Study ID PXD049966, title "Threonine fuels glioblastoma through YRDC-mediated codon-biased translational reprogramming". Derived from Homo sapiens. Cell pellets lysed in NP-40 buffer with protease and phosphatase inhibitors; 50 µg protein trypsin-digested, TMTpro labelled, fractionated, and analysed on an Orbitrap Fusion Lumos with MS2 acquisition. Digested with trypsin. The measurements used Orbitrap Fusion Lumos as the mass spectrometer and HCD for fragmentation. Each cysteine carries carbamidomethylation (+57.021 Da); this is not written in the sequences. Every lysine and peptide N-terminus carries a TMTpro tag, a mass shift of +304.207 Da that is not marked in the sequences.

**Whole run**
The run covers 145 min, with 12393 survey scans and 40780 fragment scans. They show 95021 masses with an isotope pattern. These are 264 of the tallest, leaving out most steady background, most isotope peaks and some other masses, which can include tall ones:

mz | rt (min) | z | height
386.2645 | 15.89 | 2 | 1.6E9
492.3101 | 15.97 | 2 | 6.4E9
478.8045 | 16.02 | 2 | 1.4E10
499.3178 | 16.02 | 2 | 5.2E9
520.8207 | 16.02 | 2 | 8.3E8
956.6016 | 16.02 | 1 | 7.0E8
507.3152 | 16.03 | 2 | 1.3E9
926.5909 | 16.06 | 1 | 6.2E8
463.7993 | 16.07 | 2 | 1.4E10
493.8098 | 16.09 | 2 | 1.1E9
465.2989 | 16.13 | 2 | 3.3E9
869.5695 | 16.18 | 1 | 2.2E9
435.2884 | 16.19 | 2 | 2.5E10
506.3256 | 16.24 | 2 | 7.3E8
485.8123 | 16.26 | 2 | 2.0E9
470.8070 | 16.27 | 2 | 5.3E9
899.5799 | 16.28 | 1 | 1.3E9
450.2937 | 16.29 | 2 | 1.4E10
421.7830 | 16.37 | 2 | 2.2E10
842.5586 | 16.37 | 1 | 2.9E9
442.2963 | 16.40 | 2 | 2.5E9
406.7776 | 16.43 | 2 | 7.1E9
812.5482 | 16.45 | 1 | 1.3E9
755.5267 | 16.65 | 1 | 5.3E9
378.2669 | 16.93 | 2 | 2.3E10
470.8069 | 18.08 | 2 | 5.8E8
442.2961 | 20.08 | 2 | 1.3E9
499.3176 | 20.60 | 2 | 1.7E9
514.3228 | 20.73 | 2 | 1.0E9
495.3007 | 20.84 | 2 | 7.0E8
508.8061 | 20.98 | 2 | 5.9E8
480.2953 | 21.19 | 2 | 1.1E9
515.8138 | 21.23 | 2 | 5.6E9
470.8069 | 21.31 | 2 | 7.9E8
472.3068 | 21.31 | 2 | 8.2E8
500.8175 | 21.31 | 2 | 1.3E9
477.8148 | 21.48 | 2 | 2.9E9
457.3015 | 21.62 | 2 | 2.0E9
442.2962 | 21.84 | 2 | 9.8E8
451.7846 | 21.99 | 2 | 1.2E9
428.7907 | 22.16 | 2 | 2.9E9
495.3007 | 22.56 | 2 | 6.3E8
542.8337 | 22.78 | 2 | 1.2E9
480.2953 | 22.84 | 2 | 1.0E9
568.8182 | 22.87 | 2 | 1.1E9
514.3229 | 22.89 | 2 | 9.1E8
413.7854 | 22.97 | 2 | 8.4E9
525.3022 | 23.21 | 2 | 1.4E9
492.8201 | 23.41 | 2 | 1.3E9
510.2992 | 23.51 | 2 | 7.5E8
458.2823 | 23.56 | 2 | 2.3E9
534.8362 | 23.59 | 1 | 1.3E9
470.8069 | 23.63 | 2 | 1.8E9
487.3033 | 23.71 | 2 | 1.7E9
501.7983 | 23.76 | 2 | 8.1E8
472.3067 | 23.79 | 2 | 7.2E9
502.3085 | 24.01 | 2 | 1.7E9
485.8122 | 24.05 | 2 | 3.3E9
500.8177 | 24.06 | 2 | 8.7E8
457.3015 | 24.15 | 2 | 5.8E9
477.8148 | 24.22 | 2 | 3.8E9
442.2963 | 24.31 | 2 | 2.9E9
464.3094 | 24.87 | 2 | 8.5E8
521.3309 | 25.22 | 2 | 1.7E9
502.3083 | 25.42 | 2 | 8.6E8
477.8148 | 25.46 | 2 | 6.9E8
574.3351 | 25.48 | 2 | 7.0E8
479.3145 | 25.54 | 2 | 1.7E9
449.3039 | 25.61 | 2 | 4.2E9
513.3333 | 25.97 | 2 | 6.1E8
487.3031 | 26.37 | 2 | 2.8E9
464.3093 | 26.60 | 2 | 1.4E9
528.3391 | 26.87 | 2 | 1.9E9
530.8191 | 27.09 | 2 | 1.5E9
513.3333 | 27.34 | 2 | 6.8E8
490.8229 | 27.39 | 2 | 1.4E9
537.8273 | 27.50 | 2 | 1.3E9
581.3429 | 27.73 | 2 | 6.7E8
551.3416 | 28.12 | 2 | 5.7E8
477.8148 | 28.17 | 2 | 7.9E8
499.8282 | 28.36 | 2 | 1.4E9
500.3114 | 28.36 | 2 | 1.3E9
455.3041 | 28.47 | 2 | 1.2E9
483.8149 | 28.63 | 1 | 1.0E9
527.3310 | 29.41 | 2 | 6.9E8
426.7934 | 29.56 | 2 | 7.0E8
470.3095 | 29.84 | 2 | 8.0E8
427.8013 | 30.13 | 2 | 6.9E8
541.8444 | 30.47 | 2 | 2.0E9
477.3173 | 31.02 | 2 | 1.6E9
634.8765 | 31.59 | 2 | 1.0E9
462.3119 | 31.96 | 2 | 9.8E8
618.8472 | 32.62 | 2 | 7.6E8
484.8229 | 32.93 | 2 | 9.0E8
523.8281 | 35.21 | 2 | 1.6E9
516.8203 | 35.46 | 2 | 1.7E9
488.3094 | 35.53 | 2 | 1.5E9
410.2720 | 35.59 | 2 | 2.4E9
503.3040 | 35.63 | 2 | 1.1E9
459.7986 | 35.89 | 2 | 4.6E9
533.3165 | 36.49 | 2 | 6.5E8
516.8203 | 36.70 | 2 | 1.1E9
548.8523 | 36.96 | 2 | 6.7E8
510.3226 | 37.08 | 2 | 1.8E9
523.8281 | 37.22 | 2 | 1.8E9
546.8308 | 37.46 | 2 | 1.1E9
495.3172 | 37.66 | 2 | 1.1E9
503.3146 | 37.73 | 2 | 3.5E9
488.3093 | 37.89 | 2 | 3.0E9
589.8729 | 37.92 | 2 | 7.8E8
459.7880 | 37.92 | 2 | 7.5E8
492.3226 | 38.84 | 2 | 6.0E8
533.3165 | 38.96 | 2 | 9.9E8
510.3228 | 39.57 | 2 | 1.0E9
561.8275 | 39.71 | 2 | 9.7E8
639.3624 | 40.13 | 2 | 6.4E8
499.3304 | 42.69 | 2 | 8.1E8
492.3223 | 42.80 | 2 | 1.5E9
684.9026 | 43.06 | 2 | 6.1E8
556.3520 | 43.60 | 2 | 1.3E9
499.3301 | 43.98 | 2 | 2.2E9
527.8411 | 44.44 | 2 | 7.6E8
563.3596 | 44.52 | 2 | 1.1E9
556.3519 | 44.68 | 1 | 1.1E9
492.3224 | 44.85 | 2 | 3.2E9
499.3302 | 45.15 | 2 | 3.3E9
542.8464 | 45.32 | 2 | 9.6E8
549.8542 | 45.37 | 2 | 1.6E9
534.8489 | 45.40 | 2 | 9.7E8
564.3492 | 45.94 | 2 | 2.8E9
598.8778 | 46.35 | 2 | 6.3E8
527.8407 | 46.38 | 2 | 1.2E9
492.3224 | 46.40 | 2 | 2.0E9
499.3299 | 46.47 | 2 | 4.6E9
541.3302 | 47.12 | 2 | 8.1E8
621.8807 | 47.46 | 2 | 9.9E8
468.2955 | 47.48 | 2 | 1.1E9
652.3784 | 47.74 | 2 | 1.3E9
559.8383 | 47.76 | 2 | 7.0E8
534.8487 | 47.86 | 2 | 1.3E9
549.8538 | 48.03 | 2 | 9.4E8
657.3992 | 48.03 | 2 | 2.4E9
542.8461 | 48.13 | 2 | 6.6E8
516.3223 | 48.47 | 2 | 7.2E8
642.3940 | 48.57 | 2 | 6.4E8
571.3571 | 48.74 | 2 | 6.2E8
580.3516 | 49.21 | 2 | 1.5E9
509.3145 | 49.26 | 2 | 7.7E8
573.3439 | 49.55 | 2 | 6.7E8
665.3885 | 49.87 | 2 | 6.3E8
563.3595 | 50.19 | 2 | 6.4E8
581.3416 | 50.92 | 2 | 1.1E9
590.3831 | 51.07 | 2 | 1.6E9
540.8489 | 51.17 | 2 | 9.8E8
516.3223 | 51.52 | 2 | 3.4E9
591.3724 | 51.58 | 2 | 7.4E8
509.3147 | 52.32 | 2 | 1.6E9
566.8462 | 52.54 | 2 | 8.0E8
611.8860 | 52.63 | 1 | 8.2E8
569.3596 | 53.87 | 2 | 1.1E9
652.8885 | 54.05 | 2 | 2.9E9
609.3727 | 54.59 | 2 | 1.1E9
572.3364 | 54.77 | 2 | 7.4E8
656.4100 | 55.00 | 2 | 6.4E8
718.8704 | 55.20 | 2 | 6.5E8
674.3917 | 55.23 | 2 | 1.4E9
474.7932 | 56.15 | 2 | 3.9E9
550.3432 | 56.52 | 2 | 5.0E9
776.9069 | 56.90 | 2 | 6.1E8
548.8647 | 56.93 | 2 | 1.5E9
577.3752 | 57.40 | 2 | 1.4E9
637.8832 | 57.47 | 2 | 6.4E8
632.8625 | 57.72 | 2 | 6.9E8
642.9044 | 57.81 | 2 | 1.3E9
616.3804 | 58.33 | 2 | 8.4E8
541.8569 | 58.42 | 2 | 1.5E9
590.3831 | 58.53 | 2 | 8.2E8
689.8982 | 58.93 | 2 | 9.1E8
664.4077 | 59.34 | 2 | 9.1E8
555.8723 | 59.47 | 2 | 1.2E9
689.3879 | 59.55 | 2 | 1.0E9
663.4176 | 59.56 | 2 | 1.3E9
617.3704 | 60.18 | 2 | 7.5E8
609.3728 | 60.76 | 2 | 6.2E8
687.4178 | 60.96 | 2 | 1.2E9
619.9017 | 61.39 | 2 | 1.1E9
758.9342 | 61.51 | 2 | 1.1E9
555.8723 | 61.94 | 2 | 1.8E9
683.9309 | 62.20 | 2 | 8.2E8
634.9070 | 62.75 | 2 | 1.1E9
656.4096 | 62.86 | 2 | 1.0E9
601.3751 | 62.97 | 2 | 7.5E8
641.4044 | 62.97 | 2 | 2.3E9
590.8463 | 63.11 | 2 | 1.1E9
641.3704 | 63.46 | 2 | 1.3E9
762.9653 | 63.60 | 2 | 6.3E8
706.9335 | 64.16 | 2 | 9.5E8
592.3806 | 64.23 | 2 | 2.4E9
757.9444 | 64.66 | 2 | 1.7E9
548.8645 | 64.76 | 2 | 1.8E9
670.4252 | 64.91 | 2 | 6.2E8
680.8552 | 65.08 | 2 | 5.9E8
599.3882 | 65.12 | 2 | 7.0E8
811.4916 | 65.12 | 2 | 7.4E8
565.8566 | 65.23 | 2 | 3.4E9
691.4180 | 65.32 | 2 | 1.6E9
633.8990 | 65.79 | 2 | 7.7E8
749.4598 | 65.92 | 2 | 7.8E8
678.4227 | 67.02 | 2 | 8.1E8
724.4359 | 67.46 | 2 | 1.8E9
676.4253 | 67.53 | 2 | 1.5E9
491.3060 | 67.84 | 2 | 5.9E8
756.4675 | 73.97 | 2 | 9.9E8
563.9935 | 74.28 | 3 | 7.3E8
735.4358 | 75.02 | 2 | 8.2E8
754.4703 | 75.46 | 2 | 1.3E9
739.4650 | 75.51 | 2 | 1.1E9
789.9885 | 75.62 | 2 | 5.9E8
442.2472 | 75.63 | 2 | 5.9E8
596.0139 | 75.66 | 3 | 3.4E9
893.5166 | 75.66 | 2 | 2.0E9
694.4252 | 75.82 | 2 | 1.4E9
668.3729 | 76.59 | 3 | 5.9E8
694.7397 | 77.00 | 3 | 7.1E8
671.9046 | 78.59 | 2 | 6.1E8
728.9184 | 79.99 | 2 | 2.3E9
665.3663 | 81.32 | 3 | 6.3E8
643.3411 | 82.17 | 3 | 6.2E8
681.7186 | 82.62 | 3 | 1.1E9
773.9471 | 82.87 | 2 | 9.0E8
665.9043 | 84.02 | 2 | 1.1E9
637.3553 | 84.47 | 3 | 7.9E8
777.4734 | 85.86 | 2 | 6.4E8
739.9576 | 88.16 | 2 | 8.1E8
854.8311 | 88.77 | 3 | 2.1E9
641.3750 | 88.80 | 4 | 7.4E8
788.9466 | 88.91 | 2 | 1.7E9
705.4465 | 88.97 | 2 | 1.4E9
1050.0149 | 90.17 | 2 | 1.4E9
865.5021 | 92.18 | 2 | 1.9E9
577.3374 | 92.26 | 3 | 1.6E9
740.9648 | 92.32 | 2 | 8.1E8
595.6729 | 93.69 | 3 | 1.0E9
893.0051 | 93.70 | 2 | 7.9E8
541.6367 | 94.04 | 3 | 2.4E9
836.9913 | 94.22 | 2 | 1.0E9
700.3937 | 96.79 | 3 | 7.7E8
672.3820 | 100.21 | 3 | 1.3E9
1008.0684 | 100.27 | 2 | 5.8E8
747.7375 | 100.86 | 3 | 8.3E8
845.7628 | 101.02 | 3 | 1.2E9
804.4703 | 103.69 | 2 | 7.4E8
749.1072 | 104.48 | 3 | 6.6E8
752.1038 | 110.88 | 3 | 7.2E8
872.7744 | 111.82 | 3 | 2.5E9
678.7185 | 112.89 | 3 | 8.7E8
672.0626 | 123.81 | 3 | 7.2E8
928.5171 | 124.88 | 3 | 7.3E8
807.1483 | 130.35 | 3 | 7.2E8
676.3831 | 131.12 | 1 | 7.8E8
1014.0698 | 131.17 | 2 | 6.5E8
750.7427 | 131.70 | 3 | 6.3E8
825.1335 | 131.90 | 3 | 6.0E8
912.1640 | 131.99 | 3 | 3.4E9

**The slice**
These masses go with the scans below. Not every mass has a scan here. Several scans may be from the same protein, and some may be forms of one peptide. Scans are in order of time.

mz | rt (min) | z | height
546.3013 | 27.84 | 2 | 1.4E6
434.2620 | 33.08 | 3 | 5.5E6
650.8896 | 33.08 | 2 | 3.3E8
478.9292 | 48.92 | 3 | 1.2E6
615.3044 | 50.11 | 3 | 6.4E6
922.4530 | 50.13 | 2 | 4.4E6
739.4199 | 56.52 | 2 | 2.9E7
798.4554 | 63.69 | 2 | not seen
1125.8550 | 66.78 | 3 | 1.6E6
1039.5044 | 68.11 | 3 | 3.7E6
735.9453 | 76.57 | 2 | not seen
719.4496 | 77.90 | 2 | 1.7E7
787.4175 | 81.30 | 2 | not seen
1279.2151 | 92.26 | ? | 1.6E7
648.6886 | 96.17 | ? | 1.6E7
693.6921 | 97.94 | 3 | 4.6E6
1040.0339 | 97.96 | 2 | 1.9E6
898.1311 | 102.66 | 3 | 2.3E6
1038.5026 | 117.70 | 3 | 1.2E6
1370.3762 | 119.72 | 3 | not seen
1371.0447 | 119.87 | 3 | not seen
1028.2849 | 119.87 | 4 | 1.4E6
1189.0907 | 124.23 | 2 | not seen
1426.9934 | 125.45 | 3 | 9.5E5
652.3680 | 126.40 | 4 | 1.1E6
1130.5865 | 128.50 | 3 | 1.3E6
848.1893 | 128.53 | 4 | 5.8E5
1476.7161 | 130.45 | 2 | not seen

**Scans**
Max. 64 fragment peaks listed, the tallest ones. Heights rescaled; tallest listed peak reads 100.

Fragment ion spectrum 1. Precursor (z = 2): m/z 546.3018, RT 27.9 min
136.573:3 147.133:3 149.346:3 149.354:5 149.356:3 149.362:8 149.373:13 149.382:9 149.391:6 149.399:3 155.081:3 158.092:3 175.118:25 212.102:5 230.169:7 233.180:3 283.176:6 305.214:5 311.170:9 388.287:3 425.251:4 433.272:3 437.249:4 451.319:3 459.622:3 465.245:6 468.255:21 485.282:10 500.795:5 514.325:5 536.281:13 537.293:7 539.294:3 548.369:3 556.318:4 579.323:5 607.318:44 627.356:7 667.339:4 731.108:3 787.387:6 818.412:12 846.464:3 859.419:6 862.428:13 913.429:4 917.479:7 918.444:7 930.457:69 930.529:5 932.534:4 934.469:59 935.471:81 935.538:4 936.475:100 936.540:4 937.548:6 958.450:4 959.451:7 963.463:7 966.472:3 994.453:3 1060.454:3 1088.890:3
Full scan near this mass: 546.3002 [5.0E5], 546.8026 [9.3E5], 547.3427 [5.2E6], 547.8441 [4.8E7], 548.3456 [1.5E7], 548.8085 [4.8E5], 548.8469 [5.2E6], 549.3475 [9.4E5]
Fragment matches: 158.092 is y1-NH3, 175.118 is y1, 212.102 is int PGG, 305.214 is tag ion, 311.170 is int PGGV, 437.249 is a1, 465.245 is b1, 468.255 is y5-NH3, 485.282 is y5, 536.281 is b2, 537.293 is p-H2O++, 539.294 is y6-NH3, 556.318 is y6, 579.323 is a3, 607.318 is b3, 627.356 is y7, 818.412 is b6, 917.479 is b7
Putative IDs: {"CAAPGGVR": 0.98}
Protein: 182 kDa tankyrase-1-binding protein (TNKS1BP1, Q9C0C2)

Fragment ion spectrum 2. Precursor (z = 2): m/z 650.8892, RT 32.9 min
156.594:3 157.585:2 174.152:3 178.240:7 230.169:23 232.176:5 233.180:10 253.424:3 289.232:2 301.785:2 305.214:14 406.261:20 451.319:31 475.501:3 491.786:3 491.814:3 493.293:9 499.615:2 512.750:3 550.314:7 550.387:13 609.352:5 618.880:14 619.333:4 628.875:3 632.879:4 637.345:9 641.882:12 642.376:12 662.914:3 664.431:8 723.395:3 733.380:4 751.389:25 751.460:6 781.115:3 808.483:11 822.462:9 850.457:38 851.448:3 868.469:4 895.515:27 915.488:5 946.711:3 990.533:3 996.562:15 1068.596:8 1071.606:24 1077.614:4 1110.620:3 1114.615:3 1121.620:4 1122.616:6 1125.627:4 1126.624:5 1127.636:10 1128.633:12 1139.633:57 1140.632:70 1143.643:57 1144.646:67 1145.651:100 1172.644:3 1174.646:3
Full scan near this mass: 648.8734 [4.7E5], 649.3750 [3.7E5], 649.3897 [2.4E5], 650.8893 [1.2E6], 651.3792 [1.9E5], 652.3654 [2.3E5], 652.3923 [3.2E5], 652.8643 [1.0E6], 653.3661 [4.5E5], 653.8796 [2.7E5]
Fragment matches: 305.214 is tag ion, 406.261 is b1, 451.319 is y1, 493.293 is b2, 550.314 is b3, 550.387 is y2, 609.352 is a4, 619.333 is b4-H2O, 637.345 is b4, 641.882 is p-H2O++, 642.376 is p-NH3++, 664.431 is y3, 723.395 is a5, 733.380 is b5-H2O, 751.389 is b5, 751.460 is y4, 808.483 is y5, 822.462 is a6, 850.457 is b6, 895.515 is y6
Putative IDs: {"TSGSNVK": 0.99}
Protein: ATP synthase F(1) complex subunit epsilon, mitochondrial (ATP5F1E, P56381)

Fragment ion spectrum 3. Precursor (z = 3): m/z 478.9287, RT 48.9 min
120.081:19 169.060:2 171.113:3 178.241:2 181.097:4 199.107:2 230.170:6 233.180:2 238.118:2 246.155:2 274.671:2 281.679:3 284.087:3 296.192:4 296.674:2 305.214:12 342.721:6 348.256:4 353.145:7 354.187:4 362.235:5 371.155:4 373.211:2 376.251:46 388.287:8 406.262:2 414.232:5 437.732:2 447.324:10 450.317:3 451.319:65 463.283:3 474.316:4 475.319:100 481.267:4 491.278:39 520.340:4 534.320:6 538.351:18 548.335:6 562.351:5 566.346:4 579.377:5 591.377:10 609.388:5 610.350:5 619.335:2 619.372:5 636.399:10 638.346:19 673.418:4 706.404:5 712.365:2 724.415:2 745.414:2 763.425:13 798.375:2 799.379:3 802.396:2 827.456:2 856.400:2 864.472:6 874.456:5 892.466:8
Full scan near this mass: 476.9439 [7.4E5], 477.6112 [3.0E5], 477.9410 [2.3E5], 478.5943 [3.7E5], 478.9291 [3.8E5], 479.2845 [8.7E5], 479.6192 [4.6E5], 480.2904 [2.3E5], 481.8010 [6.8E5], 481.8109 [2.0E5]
Fragment matches: 120.081 is immonium F, 281.679 is y2-NH3++, 305.214 is tag ion, 362.235 is b1, 451.319 is y1, 463.283 is a2, 491.278 is b2, 562.351 is y2-NH3, 579.377 is y2, 610.350 is a3, 619.372 is y3-NH3, 636.399 is y3, 638.346 is b3, 798.375 is b4, 799.379 is b4 13C
Putative IDs: {"GEFCGQK via the M+1 peak": 0.99}
Protein: Choline transporter-like protein 2 (SLC44A2, Q8IWA5)

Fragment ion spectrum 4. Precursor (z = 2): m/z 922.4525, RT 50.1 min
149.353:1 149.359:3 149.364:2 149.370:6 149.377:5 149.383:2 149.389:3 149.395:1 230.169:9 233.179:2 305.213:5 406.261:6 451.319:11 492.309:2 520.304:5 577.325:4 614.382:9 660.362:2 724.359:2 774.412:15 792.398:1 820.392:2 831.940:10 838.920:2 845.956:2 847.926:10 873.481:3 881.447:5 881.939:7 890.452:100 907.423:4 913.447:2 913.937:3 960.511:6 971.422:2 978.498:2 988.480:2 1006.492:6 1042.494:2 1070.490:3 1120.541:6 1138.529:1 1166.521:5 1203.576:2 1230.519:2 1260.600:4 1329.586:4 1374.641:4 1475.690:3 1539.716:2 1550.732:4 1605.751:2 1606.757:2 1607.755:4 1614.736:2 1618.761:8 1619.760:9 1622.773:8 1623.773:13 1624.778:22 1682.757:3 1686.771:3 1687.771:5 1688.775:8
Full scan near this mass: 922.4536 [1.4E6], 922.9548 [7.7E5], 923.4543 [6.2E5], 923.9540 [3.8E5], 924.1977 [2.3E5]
Fragment matches: 305.213 is tag ion, 406.261 is b1, 451.319 is y1, 492.309 is a2, 520.304 is b2, 577.325 is b3, 614.382 is y2, 660.362 is b4-CH4SO, 724.359 is b4, 774.412 is y3, 820.392 is b5-CH4SO, 873.481 is y4, 890.452 is p-CH4SO++, 907.423 is b6-CH4SO, 913.447 is p-H2O++, 913.937 is p-NH3++, 960.511 is y5, 971.422 is b6, 1006.492 is b7-CH4SO, 1042.494 is a7, 1070.490 is b7, 1120.541 is y6, 1166.521 is b8-CH4SO, 1203.576 is y7-CH4SO, 1230.519 is b8, 1260.600 is y8-CH4SO, 1329.586 is b9-CH4SO, 1374.641 is y9-CH4SO
Putative IDs: {"TNGM(+15.99)CSVCYK": 0.99}
Protein: AN1-type zinc finger protein 5 (ZFAND5, O76080) (or a close relative)

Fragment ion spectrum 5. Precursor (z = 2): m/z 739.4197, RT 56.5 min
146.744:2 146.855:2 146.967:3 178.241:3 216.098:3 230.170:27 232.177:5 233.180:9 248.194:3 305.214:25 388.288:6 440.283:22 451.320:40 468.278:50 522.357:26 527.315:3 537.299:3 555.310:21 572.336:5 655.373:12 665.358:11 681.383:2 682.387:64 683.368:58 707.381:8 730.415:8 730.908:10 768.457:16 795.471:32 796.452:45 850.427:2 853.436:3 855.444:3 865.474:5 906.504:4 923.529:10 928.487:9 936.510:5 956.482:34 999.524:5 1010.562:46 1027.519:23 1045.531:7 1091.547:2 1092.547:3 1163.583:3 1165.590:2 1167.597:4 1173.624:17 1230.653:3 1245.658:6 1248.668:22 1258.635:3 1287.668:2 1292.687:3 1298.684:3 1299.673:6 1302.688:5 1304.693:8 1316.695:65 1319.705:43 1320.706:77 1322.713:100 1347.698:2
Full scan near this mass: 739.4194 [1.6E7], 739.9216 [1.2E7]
Fragment matches: 216.098 is int SQ, 305.214 is tag ion, 440.283 is a1, 451.320 is y1, 468.278 is b1, 522.357 is y2, 527.315 is a2, 537.299 is b2-H2O, 555.310 is b2, 655.373 is a3, 665.358 is b3-H2O, 682.387 is y3, 683.368 is b3, 730.415 is p-H2O++, 730.908 is p-NH3++, 768.457 is a4, 795.471 is y4, 796.452 is b4, 906.504 is y5-NH3, 923.529 is y5, 928.487 is a5, 956.482 is b5, 999.524 is a6, 1010.562 is y6, 1027.519 is b6
Putative IDs: {"YSQICAK": 0.99}
Protein: ATP synthase F(1) complex subunit epsilon, mitochondrial (ATP5F1E, P56381) (or a close relative)

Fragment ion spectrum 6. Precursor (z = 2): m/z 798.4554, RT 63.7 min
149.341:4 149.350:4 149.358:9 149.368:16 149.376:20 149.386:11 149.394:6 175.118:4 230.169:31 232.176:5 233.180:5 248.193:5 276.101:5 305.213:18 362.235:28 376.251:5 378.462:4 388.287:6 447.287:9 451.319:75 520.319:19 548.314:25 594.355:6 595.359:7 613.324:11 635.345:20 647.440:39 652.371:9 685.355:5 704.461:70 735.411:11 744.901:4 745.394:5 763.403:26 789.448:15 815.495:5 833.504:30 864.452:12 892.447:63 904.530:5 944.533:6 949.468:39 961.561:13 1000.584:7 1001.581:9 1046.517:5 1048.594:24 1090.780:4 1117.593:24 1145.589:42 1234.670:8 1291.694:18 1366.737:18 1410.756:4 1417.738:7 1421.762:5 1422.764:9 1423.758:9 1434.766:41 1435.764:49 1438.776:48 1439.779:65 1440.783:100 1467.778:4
Fragment matches: 305.213 is tag ion, 362.235 is b1, 451.319 is y1, 520.319 is a2, 548.314 is b2, 635.345 is b3, 647.440 is y3, 704.461 is y4, 735.411 is a4, 745.394 is b4-H2O, 763.403 is b4, 789.448 is p-H2O++, 815.495 is y5-H2O, 833.504 is y5, 864.452 is a5, 892.447 is b5, 944.533 is y6-NH3, 949.468 is b6, 961.561 is y6, 1046.517 is b7, 1048.594 is y7, 1117.593 is a8, 1145.589 is b8, 1234.670 is y8
Putative IDs: {"GWSQEGPVK": 0.99}
Protein: 182 kDa tankyrase-1-binding protein (TNKS1BP1, Q9C0C2)

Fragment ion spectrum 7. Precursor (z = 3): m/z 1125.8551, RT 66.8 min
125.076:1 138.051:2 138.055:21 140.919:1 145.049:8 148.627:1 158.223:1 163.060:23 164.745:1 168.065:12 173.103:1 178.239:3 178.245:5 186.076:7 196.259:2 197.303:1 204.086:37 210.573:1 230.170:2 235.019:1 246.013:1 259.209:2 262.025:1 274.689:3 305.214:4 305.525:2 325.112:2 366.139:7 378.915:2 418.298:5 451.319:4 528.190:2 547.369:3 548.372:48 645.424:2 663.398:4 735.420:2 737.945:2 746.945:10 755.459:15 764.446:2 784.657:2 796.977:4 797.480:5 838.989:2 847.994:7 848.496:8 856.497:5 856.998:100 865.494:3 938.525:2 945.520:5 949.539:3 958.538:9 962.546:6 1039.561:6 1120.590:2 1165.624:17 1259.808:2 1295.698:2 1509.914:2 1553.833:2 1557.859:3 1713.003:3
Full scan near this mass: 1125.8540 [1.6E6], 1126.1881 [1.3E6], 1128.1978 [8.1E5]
Fragment matches: 138.055 is HexNAc fragment oxonium, 168.065 is HexNAc-2H2O oxonium, 186.076 is HexNAc-H2O oxonium, 204.086 is HexNAc oxonium, 274.689 is y2++, 305.214 is tag ion, 366.139 is HexHexNAc oxonium, 418.298 is b1, 451.319 is y1, 528.190 is Hex2HexNAc oxonium, 548.372 is y2, 645.424 is b3, 663.398 is y3, 755.459 is Y0++, 764.446 is y4, 856.998 is Y1++, 865.494 is y5, 945.520 is b6-NH3, 958.538 is Y2++, 962.546 is b6, 1039.561 is Y3++, 1120.590 is Y4++, 1509.914 is Y0, 1713.003 is Y1
Putative IDs: {"LN(+1864.63)LTTDPK via the M+1 peak": 0.90}
Protein: Golgi apparatus protein 1 (GLG1, Q92896)

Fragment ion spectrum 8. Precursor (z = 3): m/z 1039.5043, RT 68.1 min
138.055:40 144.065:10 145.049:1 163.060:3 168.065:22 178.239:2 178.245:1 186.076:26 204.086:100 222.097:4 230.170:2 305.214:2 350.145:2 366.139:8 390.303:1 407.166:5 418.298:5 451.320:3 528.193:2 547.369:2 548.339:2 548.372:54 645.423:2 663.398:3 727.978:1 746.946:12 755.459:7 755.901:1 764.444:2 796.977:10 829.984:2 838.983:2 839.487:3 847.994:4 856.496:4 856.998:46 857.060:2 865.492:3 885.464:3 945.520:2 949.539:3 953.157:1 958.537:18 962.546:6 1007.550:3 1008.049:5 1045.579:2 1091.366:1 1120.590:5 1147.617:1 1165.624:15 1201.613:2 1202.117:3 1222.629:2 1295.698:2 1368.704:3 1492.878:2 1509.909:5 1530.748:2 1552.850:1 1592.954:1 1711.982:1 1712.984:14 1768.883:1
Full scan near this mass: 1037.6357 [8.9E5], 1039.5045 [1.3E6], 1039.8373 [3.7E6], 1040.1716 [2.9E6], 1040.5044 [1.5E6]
Fragment matches: 138.055 is HexNAc fragment oxonium, 144.065 is HexNAc fragment oxonium, 168.065 is HexNAc-2H2O oxonium, 186.076 is HexNAc-H2O oxonium, 204.086 is HexNAc oxonium, 305.214 is tag ion, 366.139 is HexHexNAc oxonium, 390.303 is a1, 418.298 is b1, 451.320 is y1, 528.193 is Hex2HexNAc oxonium, 548.372 is y2, 645.423 is b3, 663.398 is y3, 755.459 is Y0++, 764.444 is y4, 856.998 is Y1++, 865.492 is y5, 945.520 is b6-NH3, 958.537 is Y2++, 962.546 is b6, 1120.590 is Y4++, 1201.613 is Y5++, 1202.117 is Y5++ 13C, 1509.909 is Y0, 1712.984 is Y1
Putative IDs: {"LN(+1606.59)LTTDPK": 0.90}
Protein: Golgi apparatus protein 1 (GLG1, Q92896)

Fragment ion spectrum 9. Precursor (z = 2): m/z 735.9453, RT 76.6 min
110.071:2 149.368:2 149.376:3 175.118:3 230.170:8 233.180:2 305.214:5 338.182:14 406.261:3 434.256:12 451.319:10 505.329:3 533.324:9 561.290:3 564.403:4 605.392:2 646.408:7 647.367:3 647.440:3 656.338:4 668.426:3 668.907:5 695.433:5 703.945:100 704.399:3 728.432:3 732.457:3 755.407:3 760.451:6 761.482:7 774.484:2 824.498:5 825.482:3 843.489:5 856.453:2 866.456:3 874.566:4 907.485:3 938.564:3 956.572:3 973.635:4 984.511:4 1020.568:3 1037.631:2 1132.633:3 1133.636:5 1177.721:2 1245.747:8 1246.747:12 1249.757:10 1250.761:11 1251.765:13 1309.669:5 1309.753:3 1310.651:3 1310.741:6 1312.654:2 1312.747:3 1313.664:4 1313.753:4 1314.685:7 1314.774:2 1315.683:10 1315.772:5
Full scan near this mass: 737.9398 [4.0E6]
Fragment matches: 305.214 is tag ion, 406.261 is a1, 434.256 is b1, 451.319 is y1, 505.329 is a2, 533.324 is b2, 564.403 is y2, 646.408 is b3, 647.440 is y3-CH4SO, 703.945 is p-CH4SO++, 732.457 is a4, 760.451 is b4, 761.482 is y4-CH4SO, 825.482 is y4, 843.489 is b5-CH4SO, 874.566 is y5-CH4SO, 907.485 is b5, 938.564 is y5, 956.572 is b6-CH4SO, 973.635 is y6-CH4SO, 1020.568 is b6, 1037.631 is y6
Putative IDs: {"EVLNM(+15.99)LK": 0.99}
Protein: Golgi apparatus protein 1 (GLG1, Q92896)

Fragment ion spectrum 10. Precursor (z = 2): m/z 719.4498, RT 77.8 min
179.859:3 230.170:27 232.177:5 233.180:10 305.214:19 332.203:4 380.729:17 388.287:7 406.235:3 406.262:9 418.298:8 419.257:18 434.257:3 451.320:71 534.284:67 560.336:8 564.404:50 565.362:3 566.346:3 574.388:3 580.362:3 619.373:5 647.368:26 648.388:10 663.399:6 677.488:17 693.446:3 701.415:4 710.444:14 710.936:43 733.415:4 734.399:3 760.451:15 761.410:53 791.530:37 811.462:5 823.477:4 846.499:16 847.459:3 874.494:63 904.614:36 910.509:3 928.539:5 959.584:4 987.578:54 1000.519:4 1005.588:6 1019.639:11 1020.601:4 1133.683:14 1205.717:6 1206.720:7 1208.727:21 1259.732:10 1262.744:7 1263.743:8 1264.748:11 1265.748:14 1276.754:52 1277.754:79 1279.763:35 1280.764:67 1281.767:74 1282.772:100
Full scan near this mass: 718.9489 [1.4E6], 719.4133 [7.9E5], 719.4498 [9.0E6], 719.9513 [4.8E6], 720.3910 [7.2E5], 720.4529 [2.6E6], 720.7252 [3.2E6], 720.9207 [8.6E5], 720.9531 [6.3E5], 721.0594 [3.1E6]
Fragment matches: 305.214 is tag ion, 419.257 is b1, 451.320 is y1, 534.284 is b2, 564.404 is y2, 619.373 is a3, 647.368 is b3, 677.488 is y3, 710.444 is p-H2O++, 710.936 is p-NH3++, 733.415 is a4, 761.410 is b4, 791.530 is y4, 846.499 is a5, 874.494 is b5, 904.614 is y5, 959.584 is a6, 987.578 is b6, 1019.639 is y6
Putative IDs: {"NDINILK": 0.99}
Protein: Golgi apparatus protein 1 (GLG1, Q92896)

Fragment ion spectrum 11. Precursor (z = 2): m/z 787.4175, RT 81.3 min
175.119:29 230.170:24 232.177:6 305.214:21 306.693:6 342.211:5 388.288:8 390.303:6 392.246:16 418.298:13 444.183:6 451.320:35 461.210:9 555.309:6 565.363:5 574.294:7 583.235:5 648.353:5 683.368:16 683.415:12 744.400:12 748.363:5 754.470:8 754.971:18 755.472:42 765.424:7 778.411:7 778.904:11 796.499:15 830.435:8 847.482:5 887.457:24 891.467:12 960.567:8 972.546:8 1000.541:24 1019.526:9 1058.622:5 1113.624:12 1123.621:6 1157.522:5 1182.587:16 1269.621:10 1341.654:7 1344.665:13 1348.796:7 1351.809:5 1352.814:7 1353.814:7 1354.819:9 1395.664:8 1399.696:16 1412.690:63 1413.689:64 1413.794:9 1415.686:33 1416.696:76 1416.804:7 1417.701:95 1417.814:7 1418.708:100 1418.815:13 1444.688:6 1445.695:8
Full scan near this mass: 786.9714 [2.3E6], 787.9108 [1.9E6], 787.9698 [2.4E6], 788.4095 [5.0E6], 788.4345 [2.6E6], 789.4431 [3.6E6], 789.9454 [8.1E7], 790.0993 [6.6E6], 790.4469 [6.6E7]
Fragment matches: 175.119 is y1, 305.214 is tag ion, 392.246 is b1, 444.183 is y4-NH3, 461.210 is y4, 555.309 is b2, 574.294 is y5, 683.368 is b3, 744.400 is y7, 778.411 is p-H2O++, 778.904 is p-NH3++, 830.435 is b4, 887.457 is b5, 891.467 is y8, 972.546 is a6, 1000.541 is b6, 1019.526 is y9, 1113.624 is b7, 1182.587 is y10
Putative IDs: {"SYQFGIIGNDR": 0.99}
Protein: 182 kDa tankyrase-1-binding protein (TNKS1BP1, Q9C0C2)

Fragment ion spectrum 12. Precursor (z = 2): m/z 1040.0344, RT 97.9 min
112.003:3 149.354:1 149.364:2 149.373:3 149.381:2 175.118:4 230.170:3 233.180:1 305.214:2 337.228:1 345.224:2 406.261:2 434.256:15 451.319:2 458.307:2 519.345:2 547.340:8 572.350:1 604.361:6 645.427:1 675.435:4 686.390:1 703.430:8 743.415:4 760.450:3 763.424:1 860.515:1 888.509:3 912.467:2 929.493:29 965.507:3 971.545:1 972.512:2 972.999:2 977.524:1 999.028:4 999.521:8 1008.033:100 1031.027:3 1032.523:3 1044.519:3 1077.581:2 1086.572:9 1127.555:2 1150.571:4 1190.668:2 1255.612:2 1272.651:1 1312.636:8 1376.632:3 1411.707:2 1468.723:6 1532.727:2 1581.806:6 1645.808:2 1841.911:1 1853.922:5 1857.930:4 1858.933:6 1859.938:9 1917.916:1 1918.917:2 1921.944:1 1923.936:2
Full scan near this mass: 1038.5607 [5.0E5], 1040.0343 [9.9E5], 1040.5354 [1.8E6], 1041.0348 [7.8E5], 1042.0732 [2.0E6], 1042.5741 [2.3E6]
Fragment matches: 175.118 is y1, 305.214 is tag ion, 345.224 is y3, 406.261 is a1, 434.256 is b1, 458.307 is y4, 519.345 is a2, 547.340 is b2, 572.350 is y5, 604.361 is b3, 675.435 is a4, 686.390 is y6, 703.430 is b4, 743.415 is y7, 760.450 is b5, 860.515 is a6, 888.509 is b6, 912.467 is y8-NH3, 929.493 is y8, 971.545 is b7-CH4SO, 1008.033 is p-CH4SO++, 1031.027 is p-H2O++, 1044.519 is y9, 1086.572 is b8-CH4SO, 1127.555 is y10-CH4SO, 1150.571 is b8, 1255.612 is y11-CH4SO, 1272.651 is b9-CH4SO, 1312.636 is y12-CH4SO, 1376.632 is y12, 1411.707 is y13-CH4SO, 1468.723 is y14-CH4SO, 1532.727 is y14, 1581.806 is y15-CH4SO, 1645.808 is y15
Putative IDs: {"ELGVGQM(+15.99)DWGNNLGLR": 0.99}
Protein: 182 kDa tankyrase-1-binding protein (TNKS1BP1, Q9C0C2)

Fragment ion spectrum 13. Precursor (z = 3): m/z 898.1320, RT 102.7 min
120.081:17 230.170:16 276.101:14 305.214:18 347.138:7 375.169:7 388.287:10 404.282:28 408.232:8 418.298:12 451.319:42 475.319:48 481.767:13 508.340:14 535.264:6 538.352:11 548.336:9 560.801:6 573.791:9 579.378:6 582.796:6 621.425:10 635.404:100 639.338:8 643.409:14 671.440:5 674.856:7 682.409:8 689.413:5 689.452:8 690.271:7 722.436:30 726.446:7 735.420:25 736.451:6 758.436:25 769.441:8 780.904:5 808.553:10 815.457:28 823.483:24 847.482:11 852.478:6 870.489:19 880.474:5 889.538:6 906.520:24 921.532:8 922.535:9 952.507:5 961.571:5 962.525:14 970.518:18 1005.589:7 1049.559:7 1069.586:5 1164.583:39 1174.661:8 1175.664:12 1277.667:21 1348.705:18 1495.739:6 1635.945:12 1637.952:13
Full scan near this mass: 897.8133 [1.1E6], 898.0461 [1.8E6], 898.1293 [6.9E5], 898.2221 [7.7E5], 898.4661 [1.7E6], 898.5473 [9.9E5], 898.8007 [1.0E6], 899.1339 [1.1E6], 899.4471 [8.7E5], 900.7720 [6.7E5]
Fragment matches: 120.081 is immonium F, 276.101 is int M(+15.99)Q, 305.214 is tag ion, 347.138 is int AM(+15.99)Q, 375.169 is int M(+15.99)QV, 404.282 is b1, 451.319 is y1, 475.319 is b2, 538.352 is y2, 635.404 is y3, 643.409 is b4, 722.436 is y4, 758.436 is b5, 815.457 is b6, 823.483 is y5, 906.520 is y6-CH4SO, 952.507 is y6-H2O, 962.525 is b7, 970.518 is y6, 1005.589 is y7-CH4SO, 1049.559 is b8, 1069.586 is y7, 1164.583 is b9, 1277.667 is b10, 1348.705 is b11, 1495.739 is b12
Putative IDs: {"VAPADGFSDLAM(+15.99)QVM(+15.99)TSPSK": 0.99}
Protein: Golgi apparatus protein 1 (GLG1, Q92896)

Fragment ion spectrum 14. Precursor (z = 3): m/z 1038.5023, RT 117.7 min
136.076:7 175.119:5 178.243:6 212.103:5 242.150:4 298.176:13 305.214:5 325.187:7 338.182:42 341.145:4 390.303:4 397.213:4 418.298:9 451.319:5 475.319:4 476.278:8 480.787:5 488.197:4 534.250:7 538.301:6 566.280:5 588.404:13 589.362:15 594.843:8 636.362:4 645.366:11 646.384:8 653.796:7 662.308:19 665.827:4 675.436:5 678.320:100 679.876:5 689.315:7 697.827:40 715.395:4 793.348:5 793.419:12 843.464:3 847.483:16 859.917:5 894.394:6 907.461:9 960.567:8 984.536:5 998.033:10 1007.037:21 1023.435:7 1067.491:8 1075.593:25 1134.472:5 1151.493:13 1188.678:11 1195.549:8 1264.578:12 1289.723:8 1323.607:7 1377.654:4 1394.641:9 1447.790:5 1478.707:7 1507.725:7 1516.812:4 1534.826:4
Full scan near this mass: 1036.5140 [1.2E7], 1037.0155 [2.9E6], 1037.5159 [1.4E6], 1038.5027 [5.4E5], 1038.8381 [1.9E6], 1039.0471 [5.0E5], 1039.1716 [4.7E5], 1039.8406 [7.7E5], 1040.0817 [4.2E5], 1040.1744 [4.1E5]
Fragment matches: 136.076 is immonium Y, 175.119 is y1, 242.150 is int LQ, 305.214 is tag ion, 338.182 is y2, 341.145 is int DPGA, 476.278 is b2, 589.362 is b3, 646.384 is b4, 678.320 is y6, 793.348 is y7, 793.419 is b5, 843.464 is b6-CH4SO, 894.394 is y8, 907.461 is b6, 1023.435 is y9, 1067.491 is b7, 1134.472 is y10-NH3, 1151.493 is y10, 1195.549 is b8, 1264.578 is y11, 1323.607 is b9, 1377.654 is y12, 1394.641 is b10, 1478.707 is y13, 1507.725 is b11
Putative IDs: {"GNLGM(+15.99)NCQQALQTLIQETDPGADYR": 0.99}
Protein: Golgi apparatus protein 1 (GLG1, Q92896)

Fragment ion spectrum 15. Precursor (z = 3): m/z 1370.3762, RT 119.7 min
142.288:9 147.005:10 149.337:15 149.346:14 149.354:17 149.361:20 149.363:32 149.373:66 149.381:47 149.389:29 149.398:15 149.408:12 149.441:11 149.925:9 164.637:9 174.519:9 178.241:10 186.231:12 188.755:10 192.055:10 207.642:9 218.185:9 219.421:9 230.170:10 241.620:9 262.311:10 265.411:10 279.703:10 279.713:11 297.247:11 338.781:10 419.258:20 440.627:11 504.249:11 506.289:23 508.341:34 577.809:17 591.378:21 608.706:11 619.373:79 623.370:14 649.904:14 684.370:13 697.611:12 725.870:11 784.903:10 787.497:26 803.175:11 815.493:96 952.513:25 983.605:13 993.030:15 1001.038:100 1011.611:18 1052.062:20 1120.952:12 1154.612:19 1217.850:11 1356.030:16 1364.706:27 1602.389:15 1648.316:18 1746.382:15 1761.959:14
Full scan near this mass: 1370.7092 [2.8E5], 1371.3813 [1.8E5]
Fragment matches: 419.258 is b1, 506.289 is b2, 508.341 is y2, 577.809 is y7++, 591.378 is a3, 619.373 is b3, 623.370 is y3, 787.497 is a5, 815.493 is b5, 952.513 is y14++, 1001.038 is y15++, 1011.611 is b7, 1154.612 is y7, 1364.706 is p-NH3+++
Putative IDs: {"NSLPVPVLETYNTCDTPPPLNNLTPYRDDGK": 0.90}
Protein: Actin-binding protein WASF2 (WASF2, Q9Y6W5)

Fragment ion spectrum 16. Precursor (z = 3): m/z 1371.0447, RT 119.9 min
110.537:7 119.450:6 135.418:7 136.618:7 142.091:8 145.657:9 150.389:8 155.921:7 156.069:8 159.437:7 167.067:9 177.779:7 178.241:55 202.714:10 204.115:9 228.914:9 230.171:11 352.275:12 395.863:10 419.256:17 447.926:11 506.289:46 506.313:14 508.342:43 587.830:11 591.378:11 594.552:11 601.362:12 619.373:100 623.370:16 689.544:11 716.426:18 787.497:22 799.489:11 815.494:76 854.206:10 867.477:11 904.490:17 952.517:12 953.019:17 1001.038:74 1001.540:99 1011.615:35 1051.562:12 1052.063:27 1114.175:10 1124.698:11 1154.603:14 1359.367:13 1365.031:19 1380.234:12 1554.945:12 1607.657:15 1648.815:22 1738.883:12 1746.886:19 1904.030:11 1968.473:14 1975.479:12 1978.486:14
Fragment matches: 419.256 is b1, 506.289 is b2, 508.342 is y2, 591.378 is a3, 601.362 is b3-H2O, 619.373 is b3, 623.370 is y3, 716.426 is b4, 787.497 is a5, 815.494 is b5, 952.517 is y14++, 953.019 is y14++ 13C, 1001.038 is y15++, 1001.540 is y15++ 13C, 1011.615 is b7, 1051.562 is y16++, 1052.063 is y16++ 13C, 1124.698 is b8, 1154.603 is y7, 1904.030 is y14
Putative IDs: {"NSLPVPVLETYNTCDTPPPLNNLTPYRDDGK via the M+2 peak": 0.90}
Protein: Actin-binding protein WASF2 (WASF2, Q9Y6W5)

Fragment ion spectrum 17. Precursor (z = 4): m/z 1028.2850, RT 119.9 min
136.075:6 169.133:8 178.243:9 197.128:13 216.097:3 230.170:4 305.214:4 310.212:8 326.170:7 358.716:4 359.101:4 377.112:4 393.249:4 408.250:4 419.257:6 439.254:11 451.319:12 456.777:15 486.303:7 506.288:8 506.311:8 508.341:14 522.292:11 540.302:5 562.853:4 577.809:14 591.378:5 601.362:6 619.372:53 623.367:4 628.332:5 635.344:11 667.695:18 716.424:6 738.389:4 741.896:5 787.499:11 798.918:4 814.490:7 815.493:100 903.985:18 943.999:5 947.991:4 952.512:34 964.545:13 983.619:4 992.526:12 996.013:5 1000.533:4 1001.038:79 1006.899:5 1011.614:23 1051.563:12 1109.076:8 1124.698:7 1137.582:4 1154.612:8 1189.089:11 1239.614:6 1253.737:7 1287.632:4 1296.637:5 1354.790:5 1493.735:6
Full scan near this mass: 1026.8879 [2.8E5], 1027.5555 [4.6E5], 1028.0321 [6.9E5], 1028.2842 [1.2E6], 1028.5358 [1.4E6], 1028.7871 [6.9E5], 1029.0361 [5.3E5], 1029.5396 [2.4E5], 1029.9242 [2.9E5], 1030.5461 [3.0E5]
Fragment matches: 136.075 is immonium Y, 169.133 is int PV-CO, 197.128 is int PV, 216.097 is int NT, 305.214 is tag ion, 310.212 is int LPV, 359.101 is int TCD-H2O, 377.112 is int TCD, 393.249 is int PVPV, 419.257 is b1, 439.254 is int PVLE, 451.319 is y1, 506.288 is b2, 508.341 is y2, 540.302 is int PVLET, 577.809 is y7++, 591.378 is a3, 601.362 is b3-H2O, 619.372 is b3, 623.367 is y3, 628.332 is y8++, 635.344 is y14+++, 667.695 is y15+++, 716.424 is b4, 738.389 is y4, 741.896 is y10++, 787.499 is a5, 798.918 is y11++, 815.493 is b5, 903.985 is y13++, 943.999 is y14-NH3++, 952.512 is y14++, 983.619 is a7, 992.526 is y15-NH3++, 1001.038 is y15++, 1011.614 is b7, 1051.563 is y16++, 1109.076 is y17++, 1124.698 is b8, 1137.582 is y7-NH3, 1154.612 is y7, 1189.089 is y18++, 1239.614 is y19++, 1253.737 is b9, 1287.632 is y20-H2O++, 1296.637 is y20++, 1354.790 is b10
Putative IDs: {"NSLPVPVLETYNTCDTPPPLNNLTPYRDDGK via the M+1 peak": 0.99}
Protein: Actin-binding protein WASF2 (WASF2, Q9Y6W5)

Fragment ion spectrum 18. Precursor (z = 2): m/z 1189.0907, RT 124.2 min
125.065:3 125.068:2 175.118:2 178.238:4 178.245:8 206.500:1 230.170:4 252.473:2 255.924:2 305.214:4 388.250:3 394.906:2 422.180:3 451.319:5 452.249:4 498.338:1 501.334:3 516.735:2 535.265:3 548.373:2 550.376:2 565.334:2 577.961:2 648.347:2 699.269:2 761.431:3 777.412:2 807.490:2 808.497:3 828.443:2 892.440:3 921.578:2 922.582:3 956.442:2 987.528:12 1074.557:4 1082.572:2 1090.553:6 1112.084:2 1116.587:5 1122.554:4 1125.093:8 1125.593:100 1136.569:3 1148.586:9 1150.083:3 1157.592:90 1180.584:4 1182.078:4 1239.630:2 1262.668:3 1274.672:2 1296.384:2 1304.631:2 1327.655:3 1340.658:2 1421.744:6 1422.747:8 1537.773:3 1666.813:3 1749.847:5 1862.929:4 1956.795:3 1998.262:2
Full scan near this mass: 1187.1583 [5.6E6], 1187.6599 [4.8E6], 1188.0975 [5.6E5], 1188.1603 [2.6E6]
Fragment matches: 175.118 is y1, 305.214 is tag ion, 422.180 is y3, 452.249 is b1, 501.334 is b2-CH4SO, 535.265 is y4, 565.334 is b2, 648.347 is y5, 761.431 is y6, 777.412 is b4-CH4SO, 892.440 is b5-CH4SO, 956.442 is b5, 987.528 is y8, 1074.557 is y9, 1180.584 is p-NH3++, 1239.630 is b8-CH4SO, 1274.672 is y11, 1421.744 is y12, 1422.747 is y12 13C
Putative IDs: {"M(+15.99)LM(+15.99)EDFSLSPEIILSCR": 0.90}
Protein: Golgi apparatus protein 1 (GLG1, Q92896)

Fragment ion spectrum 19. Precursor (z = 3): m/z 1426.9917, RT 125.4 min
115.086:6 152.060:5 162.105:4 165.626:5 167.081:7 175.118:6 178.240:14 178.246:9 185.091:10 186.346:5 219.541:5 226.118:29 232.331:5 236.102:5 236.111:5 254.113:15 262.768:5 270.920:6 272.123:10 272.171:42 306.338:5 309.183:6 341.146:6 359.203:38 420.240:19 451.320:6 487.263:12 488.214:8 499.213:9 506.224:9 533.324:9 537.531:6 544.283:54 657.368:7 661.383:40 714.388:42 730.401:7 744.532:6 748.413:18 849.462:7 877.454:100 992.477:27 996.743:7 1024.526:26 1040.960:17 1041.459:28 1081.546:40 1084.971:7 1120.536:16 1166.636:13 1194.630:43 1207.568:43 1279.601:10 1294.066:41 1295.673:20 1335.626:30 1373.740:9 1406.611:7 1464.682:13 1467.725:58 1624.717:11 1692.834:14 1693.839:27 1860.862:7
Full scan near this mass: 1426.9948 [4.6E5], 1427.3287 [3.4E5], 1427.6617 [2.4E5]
Fragment matches: 167.081 is int PS-H2O, 175.118 is y1, 185.091 is int PS, 226.118 is int PQ, 254.113 is int PSS-H2O, 272.123 is int PSS, 272.171 is y2, 341.146 is int DPQ, 359.203 is y3, 420.240 is b1, 487.263 is y5, 506.224 is int PSSFS, 533.324 is b2, 544.283 is y6, 657.368 is y7, 661.383 is b3, 714.388 is y8, 730.401 is b4-H2O, 748.413 is b4, 849.462 is a5, 877.454 is b5, 992.477 is y10, 1024.526 is b6, 1041.459 is y20++, 1081.546 is b7, 1084.971 is y21++, 1120.536 is y11, 1166.636 is a8, 1194.630 is b8, 1207.568 is y12, 1294.066 is y25++, 1295.673 is b9, 1335.626 is y14, 1406.611 is y27++, 1467.725 is b11, 1692.834 is b13, 1693.839 is b13 13C
Putative IDs: {"DLQSEFGITGDPQPSSFSPSSWCQ(+0.98)GASQDYGLGGASPR": 0.65, "DLQSEFGITGDPQPSSFSPSSWCQGASQDYGLGGASPR via the M+1 peak": 0.35}
Deamidation and a 13C precursor both add about 1 Da.
Protein: 182 kDa tankyrase-1-binding protein (TNKS1BP1, Q9C0C2)

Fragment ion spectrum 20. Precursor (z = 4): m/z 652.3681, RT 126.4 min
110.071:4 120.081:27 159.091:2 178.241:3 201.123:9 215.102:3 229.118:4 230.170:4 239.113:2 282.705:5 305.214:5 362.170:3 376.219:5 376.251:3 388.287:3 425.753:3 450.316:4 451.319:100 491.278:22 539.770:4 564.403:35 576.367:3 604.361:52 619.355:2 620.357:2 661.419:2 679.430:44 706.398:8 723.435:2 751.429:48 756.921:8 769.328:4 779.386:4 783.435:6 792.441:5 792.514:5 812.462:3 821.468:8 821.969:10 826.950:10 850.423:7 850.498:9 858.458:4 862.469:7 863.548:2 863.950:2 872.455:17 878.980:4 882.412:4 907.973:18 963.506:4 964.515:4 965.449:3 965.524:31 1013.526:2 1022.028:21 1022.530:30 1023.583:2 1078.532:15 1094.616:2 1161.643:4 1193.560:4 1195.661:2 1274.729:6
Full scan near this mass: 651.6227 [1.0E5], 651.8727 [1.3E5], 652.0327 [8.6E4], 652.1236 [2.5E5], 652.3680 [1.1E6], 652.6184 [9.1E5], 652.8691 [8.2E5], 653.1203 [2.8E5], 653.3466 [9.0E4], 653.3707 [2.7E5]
Fragment matches: 110.071 is immonium H, 120.081 is immonium F, 201.123 is int DI-CO, 215.102 is int VD, 229.118 is int DI, 239.113 is int HT, 282.705 is y2++, 305.214 is tag ion, 362.170 is int FVD, 376.251 is b1, 451.319 is y1, 491.278 is b2, 564.403 is y2, 576.367 is a3, 604.361 is b3, 619.355 is int PVLHTA, 661.419 is y3-H2O, 679.430 is y3, 706.398 is b10++, 723.435 is a4, 751.429 is b4, 756.921 is b11++, 783.435 is b12-H2O++, 792.441 is b12++, 792.514 is y4, 812.462 is y12-H2O++, 821.468 is y12++, 821.969 is y12++ 13C, 850.498 is b5, 863.548 is y5, 872.455 is b13++, 878.980 is y13++, 907.973 is b14++, 964.515 is b15++, 965.524 is b6, 1022.028 is b16++, 1022.530 is b16++ 13C, 1023.583 is y6, 1094.616 is y7, 1161.643 is b8, 1195.661 is y8, 1274.729 is b9
Putative IDs: {"ADIFVDPVLHTACALDIK": 0.99}
Protein: Golgi apparatus protein 1 (GLG1, Q92896)

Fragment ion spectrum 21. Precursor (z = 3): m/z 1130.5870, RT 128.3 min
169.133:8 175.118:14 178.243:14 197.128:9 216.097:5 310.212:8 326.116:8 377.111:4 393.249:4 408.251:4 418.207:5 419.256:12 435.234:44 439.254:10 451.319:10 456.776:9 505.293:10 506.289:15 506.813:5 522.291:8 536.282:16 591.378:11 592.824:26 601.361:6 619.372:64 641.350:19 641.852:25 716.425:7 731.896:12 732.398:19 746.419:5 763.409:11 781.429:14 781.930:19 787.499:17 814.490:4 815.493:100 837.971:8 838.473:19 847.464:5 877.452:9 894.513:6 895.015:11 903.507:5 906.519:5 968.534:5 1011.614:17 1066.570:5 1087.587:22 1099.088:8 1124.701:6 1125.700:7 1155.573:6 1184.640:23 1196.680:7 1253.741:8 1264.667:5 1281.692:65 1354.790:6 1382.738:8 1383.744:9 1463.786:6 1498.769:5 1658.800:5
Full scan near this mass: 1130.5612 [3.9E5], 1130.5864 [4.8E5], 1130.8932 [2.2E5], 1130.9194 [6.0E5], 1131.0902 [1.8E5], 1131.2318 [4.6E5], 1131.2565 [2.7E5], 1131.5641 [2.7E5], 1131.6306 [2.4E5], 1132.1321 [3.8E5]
Against scan 15, this peptide measures about 719.37 Da lighter. Recurring here: scan 15's b1, b2, b3, b5 and b7. Shifted by that mass, divided by the ion's charge: scan 15's y7 to 435.234 (y3 here), y14++ to 592.824 (y10++ here), y15++ to 641.350 (y11++ here).
Fragment matches: 169.133 is int PV-CO, 175.118 is y1, 197.128 is int PV, 216.097 is int NT, 310.212 is int LPV, 377.111 is int TCD, 393.249 is int PVPV, 418.207 is y3-NH3, 419.256 is b1, 435.234 is y3, 439.254 is int PVLE, 506.289 is b2, 536.282 is y4, 591.378 is a3, 592.824 is y10++, 601.361 is b3-H2O, 619.372 is b3, 641.350 is y11++, 641.852 is y11++ 13C, 716.425 is b4, 763.409 is y6, 787.499 is a5, 815.493 is b5, 877.452 is y7, 1011.614 is b7, 1087.587 is y9, 1124.701 is b8, 1125.700 is b8 13C, 1184.640 is y10, 1253.741 is b9, 1264.667 is y11-NH3, 1281.692 is y11, 1354.790 is b10, 1382.738 is y12, 1383.744 is y12 13C
Putative IDs: {"NSLPVPVLETYNTCDTPPPLNNLTPYR": 0.99}
Protein: Actin-binding protein WASF2 (WASF2, Q9Y6W5)

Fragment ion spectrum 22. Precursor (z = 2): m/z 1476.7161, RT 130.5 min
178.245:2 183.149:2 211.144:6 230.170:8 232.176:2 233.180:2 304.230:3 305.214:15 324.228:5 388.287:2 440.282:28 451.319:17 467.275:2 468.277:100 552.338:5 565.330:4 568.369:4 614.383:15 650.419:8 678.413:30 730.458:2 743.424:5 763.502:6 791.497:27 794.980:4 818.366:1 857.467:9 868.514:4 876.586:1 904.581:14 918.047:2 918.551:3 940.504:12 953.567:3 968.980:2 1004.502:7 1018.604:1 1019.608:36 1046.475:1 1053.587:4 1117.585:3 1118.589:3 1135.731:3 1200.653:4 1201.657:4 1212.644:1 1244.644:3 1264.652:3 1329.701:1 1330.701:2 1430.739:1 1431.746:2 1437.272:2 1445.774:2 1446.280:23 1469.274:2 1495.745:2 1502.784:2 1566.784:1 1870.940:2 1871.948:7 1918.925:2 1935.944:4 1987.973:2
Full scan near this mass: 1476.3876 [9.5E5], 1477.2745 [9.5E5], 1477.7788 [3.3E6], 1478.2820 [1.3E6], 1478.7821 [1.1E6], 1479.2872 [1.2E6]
Fragment matches: none made
Putative IDs: unidentified

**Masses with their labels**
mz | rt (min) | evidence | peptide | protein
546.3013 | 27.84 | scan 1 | CAAPGGVR | TNKS1BP1
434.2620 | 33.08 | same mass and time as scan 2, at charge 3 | TSGSNVK | ATP5F1E
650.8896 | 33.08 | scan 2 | TSGSNVK | ATP5F1E
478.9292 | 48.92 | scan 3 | GEFCGQK via the M+1 peak | SLC44A2
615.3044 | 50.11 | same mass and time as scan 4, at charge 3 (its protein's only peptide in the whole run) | TNGM(+15.99)CSVCYK | ZFAND5 (or a close relative) (rests on one peptide)
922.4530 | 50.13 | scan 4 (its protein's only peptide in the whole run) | TNGM(+15.99)CSVCYK | ZFAND5 (or a close relative) (rests on one peptide)
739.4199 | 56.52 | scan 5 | YSQICAK | ATP5F1E (or a close relative)
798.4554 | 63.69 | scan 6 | GWSQEGPVK | TNKS1BP1
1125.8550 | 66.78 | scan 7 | LN(+1864.63)LTTDPK via the M+1 peak | GLG1
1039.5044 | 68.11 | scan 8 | LN(+1606.59)LTTDPK | GLG1
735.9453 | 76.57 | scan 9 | EVLNM(+15.99)LK | GLG1
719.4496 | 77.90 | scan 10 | NDINILK | GLG1
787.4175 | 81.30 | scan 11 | SYQFGIIGNDR | TNKS1BP1
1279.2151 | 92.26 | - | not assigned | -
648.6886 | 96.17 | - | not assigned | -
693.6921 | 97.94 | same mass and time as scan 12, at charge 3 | ELGVGQM(+15.99)DWGNNLGLR | TNKS1BP1
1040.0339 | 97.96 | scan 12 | ELGVGQM(+15.99)DWGNNLGLR | TNKS1BP1
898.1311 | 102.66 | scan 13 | VAPADGFSDLAM(+15.99)QVM(+15.99)TSPSK | GLG1
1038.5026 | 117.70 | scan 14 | GNLGM(+15.99)NCQQALQTLIQETDPGADYR | GLG1
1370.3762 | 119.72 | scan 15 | NSLPVPVLETYNTCDTPPPLNNLTPYRDDGK | WASF2
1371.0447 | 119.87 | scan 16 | NSLPVPVLETYNTCDTPPPLNNLTPYRDDGK via the M+2 peak | WASF2
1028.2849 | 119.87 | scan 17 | NSLPVPVLETYNTCDTPPPLNNLTPYRDDGK via the M+1 peak | WASF2
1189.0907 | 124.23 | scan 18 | M(+15.99)LM(+15.99)EDFSLSPEIILSCR | GLG1
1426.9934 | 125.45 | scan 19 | DLQSEFGITGDPQPSSFSPSSWCQ(+0.98)GASQDYGLGGASPR (uncertain) | TNKS1BP1
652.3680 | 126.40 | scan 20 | ADIFVDPVLHTACALDIK | GLG1
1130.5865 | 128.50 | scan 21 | NSLPVPVLETYNTCDTPPPLNNLTPYR | WASF2
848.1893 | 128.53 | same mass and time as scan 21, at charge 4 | NSLPVPVLETYNTCDTPPPLNNLTPYR | WASF2
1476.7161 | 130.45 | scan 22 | not assigned | -

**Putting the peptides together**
- Scans 1, 6, 11, 12 and 19: 5 peptides of 182 kDa tankyrase-1-binding protein (TNKS1BP1, Q9C0C2). These scans cover residues 136-143, 219-227, 727-764, 1121-1131 and 1303-1318 of its 1729 residues.
- Scans 2 and 5: 2 peptides of ATP synthase F(1) complex subunit epsilon, mitochondrial (ATP5F1E, P56381). These scans cover residues 15-21 and 38-44 of its 51 residues. 1 of the peptides could also come from a close relative.
- Scans 7, 8, 9, 10, 13, 14, 18 and 20: 7 peptides of Golgi apparatus protein 1 (GLG1, Q92896). These scans cover residues 164-171, 243-249, 429-445, 474-498, 1049-1055, 1059-1076 and 1125-1144 of its 1179 residues.
- Scans 15, 16, 17 and 21: 2 peptides of Actin-binding protein WASF2 (WASF2, Q9Y6W5). These scans cover residues 114-144 of its 498 residues.